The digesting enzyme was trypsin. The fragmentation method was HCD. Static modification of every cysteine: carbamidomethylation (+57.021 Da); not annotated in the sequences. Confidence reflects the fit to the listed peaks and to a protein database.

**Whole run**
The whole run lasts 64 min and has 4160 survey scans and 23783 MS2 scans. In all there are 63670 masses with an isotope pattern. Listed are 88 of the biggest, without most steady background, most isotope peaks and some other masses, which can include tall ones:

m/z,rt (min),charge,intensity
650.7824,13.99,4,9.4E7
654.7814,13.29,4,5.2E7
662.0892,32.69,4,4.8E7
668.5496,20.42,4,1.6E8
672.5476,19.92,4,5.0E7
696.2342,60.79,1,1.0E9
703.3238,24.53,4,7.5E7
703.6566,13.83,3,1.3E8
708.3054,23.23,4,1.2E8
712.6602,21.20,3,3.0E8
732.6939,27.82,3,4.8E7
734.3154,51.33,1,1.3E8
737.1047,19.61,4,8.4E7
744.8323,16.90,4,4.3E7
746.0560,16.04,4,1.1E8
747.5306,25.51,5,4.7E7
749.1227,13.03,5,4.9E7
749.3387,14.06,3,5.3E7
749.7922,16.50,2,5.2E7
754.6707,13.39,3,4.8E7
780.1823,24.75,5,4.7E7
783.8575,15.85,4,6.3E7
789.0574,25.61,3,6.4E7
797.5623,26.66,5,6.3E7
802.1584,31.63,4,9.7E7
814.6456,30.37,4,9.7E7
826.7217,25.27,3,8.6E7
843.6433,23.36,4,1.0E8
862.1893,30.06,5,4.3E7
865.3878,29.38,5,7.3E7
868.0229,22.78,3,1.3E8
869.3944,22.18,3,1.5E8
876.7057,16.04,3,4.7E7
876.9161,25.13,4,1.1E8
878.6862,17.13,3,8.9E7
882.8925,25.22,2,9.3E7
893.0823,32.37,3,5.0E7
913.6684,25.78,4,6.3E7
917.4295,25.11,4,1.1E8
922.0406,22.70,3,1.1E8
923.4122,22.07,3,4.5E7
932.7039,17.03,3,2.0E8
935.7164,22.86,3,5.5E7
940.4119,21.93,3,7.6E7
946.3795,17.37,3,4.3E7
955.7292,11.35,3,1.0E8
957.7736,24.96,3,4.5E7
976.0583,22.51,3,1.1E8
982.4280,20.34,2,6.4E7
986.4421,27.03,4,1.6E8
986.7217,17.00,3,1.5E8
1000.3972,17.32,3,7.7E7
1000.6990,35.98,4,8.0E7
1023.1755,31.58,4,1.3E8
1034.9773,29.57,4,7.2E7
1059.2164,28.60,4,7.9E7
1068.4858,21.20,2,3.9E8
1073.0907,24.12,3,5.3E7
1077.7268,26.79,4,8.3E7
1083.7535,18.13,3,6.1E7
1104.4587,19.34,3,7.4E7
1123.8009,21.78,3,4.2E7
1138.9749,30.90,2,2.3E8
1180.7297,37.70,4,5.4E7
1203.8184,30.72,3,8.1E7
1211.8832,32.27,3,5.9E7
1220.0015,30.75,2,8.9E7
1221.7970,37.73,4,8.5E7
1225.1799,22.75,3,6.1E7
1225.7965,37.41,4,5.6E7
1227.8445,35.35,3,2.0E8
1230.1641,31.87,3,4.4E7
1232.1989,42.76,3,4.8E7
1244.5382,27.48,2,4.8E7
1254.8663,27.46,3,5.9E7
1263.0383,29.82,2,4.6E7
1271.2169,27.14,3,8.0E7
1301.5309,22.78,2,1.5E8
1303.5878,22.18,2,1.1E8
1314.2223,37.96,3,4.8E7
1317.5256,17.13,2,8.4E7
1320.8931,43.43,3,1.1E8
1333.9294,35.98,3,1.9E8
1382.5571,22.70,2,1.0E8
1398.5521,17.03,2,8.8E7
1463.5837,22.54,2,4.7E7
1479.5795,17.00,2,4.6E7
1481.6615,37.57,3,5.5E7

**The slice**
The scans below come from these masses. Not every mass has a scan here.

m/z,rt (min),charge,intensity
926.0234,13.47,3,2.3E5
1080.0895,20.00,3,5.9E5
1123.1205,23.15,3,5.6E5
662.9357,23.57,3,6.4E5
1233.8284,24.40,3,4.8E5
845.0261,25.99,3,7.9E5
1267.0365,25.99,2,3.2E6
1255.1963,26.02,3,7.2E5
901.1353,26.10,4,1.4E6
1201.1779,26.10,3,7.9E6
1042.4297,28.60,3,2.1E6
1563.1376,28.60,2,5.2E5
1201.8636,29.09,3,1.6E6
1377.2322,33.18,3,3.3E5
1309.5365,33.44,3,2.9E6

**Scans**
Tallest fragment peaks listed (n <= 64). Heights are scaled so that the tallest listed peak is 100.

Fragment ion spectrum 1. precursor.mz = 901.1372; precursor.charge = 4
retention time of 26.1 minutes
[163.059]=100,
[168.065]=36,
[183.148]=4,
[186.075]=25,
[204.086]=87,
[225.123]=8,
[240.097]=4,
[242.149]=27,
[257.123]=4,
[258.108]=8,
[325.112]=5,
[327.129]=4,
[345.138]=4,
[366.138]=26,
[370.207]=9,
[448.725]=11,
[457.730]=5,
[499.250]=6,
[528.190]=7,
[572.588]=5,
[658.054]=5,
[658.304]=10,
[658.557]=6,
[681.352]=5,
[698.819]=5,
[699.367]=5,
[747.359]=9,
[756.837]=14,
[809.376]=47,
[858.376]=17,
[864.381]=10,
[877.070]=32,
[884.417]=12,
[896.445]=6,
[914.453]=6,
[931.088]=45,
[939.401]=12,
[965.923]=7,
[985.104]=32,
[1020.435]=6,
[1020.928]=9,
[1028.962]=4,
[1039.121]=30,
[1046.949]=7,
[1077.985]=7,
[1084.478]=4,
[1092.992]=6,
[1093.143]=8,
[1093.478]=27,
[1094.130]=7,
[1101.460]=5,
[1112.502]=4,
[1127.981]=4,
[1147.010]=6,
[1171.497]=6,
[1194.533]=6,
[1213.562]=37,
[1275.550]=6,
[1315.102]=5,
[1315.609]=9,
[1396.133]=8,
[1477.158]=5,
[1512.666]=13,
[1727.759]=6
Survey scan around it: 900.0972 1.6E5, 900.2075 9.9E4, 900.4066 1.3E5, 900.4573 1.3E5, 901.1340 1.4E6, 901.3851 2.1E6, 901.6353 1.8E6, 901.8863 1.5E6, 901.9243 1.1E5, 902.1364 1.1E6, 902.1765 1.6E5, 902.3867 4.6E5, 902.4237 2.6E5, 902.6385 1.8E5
Peak labels:
b2	242.149
b3	370.207
b4	499.250
b6	699.367
b9	914.453
y11-H2O	1194.533
b2-NH3	225.123
b9-H2O	896.445
HexNAc-2H2O	168.065
HexNAc-H2O	186.075
HexNAc	204.086
HexHexNAc	366.138
Hex2HexNAc	528.190
Y2^4	658.054
Y1^3	809.376
Y2^3	877.070
Y3^3	931.088
Y4^3	985.104
Y5^3	1039.121
Y1^2	1213.562
Y2^2	1315.102
Y3^2	1396.133
Y4^2	1477.158
int(QE-H2O)	240.097
int(QQ)	257.123
int(QE)	258.108
int(QES-H2O)	327.129
int(QES)	345.138
Y2^4+i	658.304
Y2^4+2i	658.557
Y2^2+i	1315.609
First choice: IQQESLGSAPLMGDDHPN[Glycan:HexNAc2Hex6]ASR, 90%

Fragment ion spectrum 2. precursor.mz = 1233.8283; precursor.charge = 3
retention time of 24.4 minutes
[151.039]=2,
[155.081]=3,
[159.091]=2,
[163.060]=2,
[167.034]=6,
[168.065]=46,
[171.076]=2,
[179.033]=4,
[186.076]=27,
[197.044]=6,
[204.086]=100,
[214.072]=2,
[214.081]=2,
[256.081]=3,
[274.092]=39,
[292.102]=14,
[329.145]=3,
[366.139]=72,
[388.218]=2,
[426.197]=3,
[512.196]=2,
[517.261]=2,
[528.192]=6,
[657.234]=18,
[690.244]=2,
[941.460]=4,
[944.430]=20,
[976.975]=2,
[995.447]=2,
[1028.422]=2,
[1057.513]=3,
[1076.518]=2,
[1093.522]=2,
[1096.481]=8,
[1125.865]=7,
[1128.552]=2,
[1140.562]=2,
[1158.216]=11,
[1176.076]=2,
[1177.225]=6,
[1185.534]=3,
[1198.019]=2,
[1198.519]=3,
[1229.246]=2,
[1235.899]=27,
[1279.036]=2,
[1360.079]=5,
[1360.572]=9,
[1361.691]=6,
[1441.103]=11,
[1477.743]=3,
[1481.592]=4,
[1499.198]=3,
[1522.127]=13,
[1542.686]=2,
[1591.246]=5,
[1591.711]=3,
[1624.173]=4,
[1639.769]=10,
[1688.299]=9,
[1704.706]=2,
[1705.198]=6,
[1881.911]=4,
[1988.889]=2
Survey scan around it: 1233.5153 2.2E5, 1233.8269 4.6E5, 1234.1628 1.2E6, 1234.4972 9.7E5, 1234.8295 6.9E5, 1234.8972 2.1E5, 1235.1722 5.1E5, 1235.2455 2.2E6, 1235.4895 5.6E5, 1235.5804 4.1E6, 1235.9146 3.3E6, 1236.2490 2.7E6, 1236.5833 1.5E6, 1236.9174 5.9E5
Peak labels:
y4	388.218
y5	517.261
y9	944.430
y10	1057.513
y11	1128.552
b9-NH3	1028.422
HexNAc-2H2O	168.065
HexNAc-H2O	186.076
HexNAc	204.086
NeuAc-H2O	274.092
NeuAc	292.102
HexHexNAc	366.139
Hex2HexNAc	528.192
HexHexNAcNeuAc	657.234
Y1^2	1096.481
Y2^2	1198.019
Y3^2	1279.036
Y4^2	1360.079
Y5^2	1441.103
Y0	1988.889
int(GP)	155.081
W immonium	159.091
Y2^2+i	1198.519
Y4^2+i	1360.572
First choice: WNNTGCQALPSQDEGPSK with an N-glycan of about 1711 Da, composition not settled, 90%

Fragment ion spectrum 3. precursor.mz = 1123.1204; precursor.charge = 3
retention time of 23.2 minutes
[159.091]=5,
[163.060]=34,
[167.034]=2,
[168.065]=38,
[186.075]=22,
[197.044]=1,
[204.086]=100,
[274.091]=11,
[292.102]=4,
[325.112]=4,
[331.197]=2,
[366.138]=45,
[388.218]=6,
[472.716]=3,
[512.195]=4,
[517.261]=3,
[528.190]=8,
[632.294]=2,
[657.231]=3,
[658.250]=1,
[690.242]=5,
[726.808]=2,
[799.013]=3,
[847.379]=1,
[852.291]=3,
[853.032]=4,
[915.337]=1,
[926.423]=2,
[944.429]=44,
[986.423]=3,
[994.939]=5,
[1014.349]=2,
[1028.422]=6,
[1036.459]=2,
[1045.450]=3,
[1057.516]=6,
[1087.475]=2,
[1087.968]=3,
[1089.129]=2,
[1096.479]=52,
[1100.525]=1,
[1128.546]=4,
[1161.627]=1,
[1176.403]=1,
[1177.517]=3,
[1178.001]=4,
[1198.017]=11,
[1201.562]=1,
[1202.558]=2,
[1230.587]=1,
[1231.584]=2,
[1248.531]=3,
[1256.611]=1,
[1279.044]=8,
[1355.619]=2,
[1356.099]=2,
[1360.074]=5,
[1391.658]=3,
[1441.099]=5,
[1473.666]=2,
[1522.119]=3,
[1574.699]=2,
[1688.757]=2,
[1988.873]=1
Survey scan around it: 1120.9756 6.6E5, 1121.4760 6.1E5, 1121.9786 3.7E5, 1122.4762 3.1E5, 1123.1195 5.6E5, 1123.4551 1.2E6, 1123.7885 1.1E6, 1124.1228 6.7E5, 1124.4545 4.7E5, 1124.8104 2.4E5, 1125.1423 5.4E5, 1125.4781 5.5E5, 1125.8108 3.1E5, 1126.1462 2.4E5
Peak labels:
y3	331.197
y4	388.218
y5	517.261
y6	632.294
y8	847.379
y9	944.429
y9^2	472.716
y10	1057.516
y11	1128.546
y12	1256.611
y14	1473.666
y15	1574.699
y16	1688.757
b9	1045.450
y9-H2O	926.423
b8-NH3	915.337
b9-NH3	1028.422
HexNAc-2H2O	168.065
HexNAc-H2O	186.075
HexNAc	204.086
HexHexNAc	366.138
Hex2HexNAc	528.190
Y2^3	799.013
Y3^3	853.032
Y0^2	994.939
Y1^2	1096.479
Y2^2	1198.017
Y3^2	1279.044
Y4^2	1360.074
Y5^2	1441.099
Y0	1988.873
W immonium	159.091
First choice: WNNTGCQALPSQDEGPSK, glycosylated (about 1378 Da of glycan, composition uncertain), 90%

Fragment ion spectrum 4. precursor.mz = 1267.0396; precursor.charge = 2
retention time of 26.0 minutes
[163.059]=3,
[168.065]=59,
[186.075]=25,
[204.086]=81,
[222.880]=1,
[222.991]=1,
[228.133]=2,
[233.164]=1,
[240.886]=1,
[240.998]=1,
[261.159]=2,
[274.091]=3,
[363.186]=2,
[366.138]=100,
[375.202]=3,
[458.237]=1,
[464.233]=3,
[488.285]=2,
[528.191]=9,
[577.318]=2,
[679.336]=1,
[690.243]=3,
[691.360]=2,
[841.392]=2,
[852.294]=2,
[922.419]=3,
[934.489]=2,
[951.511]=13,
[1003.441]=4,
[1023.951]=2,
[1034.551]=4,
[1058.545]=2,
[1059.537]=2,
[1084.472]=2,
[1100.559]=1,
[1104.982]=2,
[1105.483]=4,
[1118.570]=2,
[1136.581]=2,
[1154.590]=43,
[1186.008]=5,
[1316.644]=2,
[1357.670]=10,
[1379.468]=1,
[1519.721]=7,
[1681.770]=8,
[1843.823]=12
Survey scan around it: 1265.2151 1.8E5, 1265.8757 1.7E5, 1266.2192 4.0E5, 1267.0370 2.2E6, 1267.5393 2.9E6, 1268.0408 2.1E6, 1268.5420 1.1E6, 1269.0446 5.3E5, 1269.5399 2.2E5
Peak labels:
y3	363.186
y4	464.233
y5	577.318
y6	691.360
b2	261.159
b3	375.202
b4	488.285
a2	233.164
HexNAc-2H2O	168.065
HexNAc-H2O	186.075
HexNAc	204.086
HexHexNAc	366.138
Hex2HexNAc	528.191
Y2^2	679.336
Y4^2	841.392
Y5^2	922.419
Y0	951.511
Y1	1154.590
Y2	1357.670
Y3	1519.721
Y4	1681.770
Y5	1843.823
int(LN)	228.133
First choice: FLN[Glycan:HexNAc3Hex6]LTSEK, 90%

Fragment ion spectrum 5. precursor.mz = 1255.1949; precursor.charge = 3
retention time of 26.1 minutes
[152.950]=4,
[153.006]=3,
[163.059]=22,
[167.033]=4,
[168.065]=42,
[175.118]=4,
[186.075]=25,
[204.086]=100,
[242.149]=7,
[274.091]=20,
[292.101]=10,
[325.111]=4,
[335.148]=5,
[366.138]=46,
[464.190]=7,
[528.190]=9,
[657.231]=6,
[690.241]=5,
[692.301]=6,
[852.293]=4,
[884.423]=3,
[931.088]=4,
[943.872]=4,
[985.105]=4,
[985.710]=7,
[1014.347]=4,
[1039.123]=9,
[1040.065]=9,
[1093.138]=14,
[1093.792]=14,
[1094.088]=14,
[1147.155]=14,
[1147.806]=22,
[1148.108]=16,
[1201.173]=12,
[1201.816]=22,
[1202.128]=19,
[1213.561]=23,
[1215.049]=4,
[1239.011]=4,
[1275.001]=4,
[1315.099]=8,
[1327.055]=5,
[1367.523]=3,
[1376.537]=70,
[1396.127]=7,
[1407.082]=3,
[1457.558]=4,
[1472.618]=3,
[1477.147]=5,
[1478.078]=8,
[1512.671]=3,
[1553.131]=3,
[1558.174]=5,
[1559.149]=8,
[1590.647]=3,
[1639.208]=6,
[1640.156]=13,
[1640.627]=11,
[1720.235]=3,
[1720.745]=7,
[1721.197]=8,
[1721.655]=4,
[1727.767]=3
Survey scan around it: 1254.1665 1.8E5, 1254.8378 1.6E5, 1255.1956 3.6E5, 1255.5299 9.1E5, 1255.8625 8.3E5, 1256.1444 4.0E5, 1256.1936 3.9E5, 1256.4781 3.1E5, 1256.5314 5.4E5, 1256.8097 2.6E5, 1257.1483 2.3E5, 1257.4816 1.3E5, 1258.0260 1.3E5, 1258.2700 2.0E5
Peak labels: nothing assigned
First choice: no peptide assigned

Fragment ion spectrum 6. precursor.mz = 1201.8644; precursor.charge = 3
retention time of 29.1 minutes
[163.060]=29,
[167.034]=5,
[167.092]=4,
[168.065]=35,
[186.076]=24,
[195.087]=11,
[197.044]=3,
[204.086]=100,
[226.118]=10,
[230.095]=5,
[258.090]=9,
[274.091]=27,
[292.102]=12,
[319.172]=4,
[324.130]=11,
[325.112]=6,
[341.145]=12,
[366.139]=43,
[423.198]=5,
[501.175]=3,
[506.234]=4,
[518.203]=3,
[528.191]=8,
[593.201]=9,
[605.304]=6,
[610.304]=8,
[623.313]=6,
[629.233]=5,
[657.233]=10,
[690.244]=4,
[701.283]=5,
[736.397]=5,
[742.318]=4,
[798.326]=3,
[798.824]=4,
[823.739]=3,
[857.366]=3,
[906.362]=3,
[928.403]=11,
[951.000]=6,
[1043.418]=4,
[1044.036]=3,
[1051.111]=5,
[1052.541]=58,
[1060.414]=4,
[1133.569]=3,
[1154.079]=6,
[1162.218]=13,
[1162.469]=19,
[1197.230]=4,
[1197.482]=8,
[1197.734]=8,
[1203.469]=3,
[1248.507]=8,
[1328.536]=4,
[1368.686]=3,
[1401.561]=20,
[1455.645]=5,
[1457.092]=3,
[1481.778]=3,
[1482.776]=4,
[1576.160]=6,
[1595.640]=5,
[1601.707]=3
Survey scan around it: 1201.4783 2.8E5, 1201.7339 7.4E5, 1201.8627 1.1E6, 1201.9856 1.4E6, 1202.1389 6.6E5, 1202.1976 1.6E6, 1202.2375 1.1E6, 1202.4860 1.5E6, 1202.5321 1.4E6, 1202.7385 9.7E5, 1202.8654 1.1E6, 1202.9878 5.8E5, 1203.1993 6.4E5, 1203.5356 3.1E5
Peak labels:
b2	195.087
b3	324.130
b4	423.198
b6	623.313
b7	736.397
b15	1482.776
b5-H2O	506.234
b6-H2O	605.304
a2	167.092
HexNAc-2H2O	168.065
HexNAc-H2O	186.076
HexNAc	204.086
HexHexNAc	366.139
Hex2HexNAc	528.191
Y3^3	823.739
Y0^2	951.000
Y1^2	1052.541
Y2^2	1154.079
First choice: GHEVTVLTSSASTLVNASK carrying about 1703 Da of N-glycan of unsettled composition, 90%

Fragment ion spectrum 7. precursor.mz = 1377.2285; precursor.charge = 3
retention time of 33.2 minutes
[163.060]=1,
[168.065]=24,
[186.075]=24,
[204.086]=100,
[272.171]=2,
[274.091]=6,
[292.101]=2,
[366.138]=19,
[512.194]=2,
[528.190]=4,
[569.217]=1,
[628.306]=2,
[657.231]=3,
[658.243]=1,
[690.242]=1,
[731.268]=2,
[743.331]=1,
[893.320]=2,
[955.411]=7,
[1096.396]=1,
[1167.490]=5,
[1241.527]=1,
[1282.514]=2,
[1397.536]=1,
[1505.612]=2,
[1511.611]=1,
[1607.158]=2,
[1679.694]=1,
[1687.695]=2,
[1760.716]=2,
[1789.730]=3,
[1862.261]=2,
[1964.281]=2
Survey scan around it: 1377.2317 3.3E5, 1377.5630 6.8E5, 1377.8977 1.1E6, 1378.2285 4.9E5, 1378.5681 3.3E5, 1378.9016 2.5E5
Peak labels: nothing assigned
First choice: unassigned

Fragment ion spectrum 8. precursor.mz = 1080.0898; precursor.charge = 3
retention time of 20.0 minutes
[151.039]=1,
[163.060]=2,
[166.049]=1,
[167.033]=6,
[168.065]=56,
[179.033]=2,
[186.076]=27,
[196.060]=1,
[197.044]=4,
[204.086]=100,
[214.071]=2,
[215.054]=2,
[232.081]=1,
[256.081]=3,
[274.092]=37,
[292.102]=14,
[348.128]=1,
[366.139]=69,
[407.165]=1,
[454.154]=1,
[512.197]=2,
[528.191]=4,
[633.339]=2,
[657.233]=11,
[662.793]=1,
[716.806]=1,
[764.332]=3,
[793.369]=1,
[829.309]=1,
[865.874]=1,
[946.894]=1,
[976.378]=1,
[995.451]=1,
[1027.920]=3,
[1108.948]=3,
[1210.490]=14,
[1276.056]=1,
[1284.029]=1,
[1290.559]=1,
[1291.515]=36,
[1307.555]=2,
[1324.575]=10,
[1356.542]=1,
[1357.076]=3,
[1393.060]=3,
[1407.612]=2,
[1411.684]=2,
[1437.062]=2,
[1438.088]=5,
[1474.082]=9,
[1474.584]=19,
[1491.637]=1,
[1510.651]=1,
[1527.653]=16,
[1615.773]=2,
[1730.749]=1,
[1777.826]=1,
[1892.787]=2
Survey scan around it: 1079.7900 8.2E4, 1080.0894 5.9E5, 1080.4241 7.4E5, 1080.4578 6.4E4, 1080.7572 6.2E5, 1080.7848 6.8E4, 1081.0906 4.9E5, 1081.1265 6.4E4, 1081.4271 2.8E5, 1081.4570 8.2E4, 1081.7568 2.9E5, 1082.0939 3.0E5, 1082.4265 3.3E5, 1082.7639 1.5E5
Peak labels:
y5	633.339
y6	793.369
y8	995.451
b8	829.309
b9	976.378
HexNAc-2H2O	168.065
HexNAc-H2O	186.076
HexNAc	204.086
NeuAc-H2O	274.092
NeuAc	292.102
HexHexNAc	366.139
Hex2HexNAc	528.191
HexHexNAcNeuAc	657.233
Y0^2	662.793
Y1^2	764.332
Y2^2	865.874
Y3^2	946.894
Y4^2	1027.920
Y5^2	1108.948
Y0	1324.575
Y1	1527.653
Y2	1730.749
Y3	1892.787
First choice: NGSAAMCHFTTK plus an N-glycan near 1914 Da; its composition is open, 90%

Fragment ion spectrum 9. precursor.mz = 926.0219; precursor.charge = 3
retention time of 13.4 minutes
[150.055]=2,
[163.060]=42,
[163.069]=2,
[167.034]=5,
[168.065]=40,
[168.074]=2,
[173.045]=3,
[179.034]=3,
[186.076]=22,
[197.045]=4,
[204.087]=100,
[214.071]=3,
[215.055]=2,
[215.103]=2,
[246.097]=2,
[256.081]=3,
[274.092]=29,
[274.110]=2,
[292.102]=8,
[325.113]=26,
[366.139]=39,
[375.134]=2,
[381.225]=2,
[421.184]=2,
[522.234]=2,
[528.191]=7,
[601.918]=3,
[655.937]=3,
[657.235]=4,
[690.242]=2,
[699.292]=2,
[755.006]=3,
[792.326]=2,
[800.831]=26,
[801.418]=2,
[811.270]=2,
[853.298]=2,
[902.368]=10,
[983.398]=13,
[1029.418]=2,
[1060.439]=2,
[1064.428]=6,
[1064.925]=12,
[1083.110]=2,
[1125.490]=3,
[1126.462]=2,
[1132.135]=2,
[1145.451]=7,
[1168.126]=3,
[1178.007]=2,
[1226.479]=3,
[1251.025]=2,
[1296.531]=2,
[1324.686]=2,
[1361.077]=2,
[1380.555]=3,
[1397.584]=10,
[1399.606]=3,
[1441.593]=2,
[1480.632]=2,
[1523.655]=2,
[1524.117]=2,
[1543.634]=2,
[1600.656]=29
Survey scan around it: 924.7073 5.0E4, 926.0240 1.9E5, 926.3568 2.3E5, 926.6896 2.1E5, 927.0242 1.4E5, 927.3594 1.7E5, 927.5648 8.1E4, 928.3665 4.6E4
Peak labels:
y3	421.184
y4	522.234
b2	215.103
b3	375.134
HexNAc-2H2O	168.065
HexNAc-H2O	186.076
HexNAc	204.087
HexHexNAc	366.139
Hex2HexNAc	528.191
Y2^3	601.918
Y3^3	655.937
Y0^2	699.292
Y1^2	800.831
Y2^2	902.368
Y3^2	983.398
Y4^2	1064.428
Y5^2	1145.451
Y0	1397.584
Y1	1600.656
Y4^2+i	1064.925
First choice: VDCTANTNTCNK carrying about 1378 Da of N-glycan of unsettled composition, 90%

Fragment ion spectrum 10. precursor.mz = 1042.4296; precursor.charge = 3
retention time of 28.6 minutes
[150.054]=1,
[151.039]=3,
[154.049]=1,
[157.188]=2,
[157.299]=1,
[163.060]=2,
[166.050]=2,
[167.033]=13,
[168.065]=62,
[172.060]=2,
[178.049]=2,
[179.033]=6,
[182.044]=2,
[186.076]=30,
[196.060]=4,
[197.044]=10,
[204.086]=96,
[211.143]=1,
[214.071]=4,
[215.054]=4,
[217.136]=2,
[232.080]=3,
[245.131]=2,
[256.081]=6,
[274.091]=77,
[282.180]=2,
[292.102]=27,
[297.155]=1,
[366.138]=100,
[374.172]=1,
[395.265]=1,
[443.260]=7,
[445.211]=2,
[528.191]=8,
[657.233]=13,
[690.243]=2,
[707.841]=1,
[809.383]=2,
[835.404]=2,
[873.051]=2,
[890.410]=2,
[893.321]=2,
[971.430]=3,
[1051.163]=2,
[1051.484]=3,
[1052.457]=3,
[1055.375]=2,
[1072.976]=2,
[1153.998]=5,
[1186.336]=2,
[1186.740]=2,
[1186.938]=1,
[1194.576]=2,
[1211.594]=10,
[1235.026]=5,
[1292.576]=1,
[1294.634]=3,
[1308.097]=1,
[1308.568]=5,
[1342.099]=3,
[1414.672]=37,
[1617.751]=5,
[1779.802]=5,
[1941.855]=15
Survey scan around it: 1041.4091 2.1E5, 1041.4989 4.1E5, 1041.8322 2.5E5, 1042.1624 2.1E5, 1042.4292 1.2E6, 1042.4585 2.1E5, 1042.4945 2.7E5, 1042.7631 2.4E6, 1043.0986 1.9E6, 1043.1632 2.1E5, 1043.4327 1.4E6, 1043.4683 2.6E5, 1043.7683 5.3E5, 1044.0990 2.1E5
Peak labels:
b2	245.131
b3	374.172
b4	445.211
b7	835.404
a2	217.136
HexNAc-2H2O	168.065
HexNAc-H2O	186.076
HexNAc	204.086
NeuAc-H2O	274.091
NeuAc	292.102
HexHexNAc	366.138
Hex2HexNAc	528.191
HexHexNAcNeuAc	657.233
Y1^2	707.841
Y2^2	809.383
Y3^2	890.410
Y4^2	971.430
Y5^2	1052.457
Y0	1211.594
Y1	1414.672
Y2	1617.751
Y3	1779.802
Y4	1941.855
First choice: MLEAYN[Glycan:HexNAc4Hex5NeuAc1]LTEK, 90%

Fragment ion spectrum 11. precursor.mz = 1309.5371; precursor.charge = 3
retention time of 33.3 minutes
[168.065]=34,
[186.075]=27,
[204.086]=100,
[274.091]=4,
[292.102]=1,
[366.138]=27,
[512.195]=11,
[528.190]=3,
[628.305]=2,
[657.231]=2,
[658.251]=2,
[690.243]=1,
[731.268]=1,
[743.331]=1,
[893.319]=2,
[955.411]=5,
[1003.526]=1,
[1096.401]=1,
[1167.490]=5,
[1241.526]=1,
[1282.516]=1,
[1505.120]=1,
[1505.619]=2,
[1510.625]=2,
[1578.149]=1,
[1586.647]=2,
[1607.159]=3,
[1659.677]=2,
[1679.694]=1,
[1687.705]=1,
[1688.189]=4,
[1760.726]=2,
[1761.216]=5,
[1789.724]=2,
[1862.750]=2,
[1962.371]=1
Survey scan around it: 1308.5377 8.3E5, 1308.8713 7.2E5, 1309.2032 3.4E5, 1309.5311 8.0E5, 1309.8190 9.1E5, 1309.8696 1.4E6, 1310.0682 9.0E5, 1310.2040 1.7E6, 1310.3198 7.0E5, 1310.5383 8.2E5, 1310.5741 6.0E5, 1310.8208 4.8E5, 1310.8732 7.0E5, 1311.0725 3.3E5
Peak labels:
y5	628.305
y6	743.331
y8	955.411
y10	1167.490
y11	1282.516
y13	1510.625
HexNAc-2H2O	168.065
HexNAc-H2O	186.075
HexNAc	204.086
HexHexNAc	366.138
HexHexNAcFuc	512.195
Hex2HexNAc	528.190
Y1^2	1241.526
Y4^2	1505.120
Y4^2+i	1505.619
First choice: NATYGYVLDDPDPDDGFNYK with an N-glycan of about 1648 Da, composition not settled, 90%

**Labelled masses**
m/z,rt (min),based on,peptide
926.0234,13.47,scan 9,"VDCTANTNTCNK, glycosylated (about 1378 Da of glycan, composition uncertain)"
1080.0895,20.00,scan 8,"NGSAAMCHFTTK, glycosylated (about 1914 Da of glycan, composition uncertain)"
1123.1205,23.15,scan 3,WNNTGCQALPSQDEGPSK carrying about 1378 Da of N-glycan of unsettled composition
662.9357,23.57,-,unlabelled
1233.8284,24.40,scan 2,WNNTGCQALPSQDEGPSK carrying about 1711 Da of N-glycan of unsettled composition
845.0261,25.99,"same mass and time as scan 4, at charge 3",FLN[Glycan:HexNAc3Hex6]LTSEK
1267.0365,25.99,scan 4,FLN[Glycan:HexNAc3Hex6]LTSEK
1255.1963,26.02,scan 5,unlabelled
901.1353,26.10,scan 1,IQQESLGSAPLMGDDHPN[Glycan:HexNAc2Hex6]ASR
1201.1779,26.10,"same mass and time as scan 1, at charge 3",IQQESLGSAPLMGDDHPN[Glycan:HexNAc2Hex6]ASR
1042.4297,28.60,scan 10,MLEAYN[Glycan:HexNAc4Hex5NeuAc1]LTEK
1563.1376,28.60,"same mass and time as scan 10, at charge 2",MLEAYN[Glycan:HexNAc4Hex5NeuAc1]LTEK
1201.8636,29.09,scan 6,GHEVTVLTSSASTLVNASK carrying about 1703 Da of N-glycan of unsettled composition
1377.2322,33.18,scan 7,unlabelled
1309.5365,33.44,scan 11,"NATYGYVLDDPDPDDGFNYK with an N-glycan of about 1648 Da, composition not settled"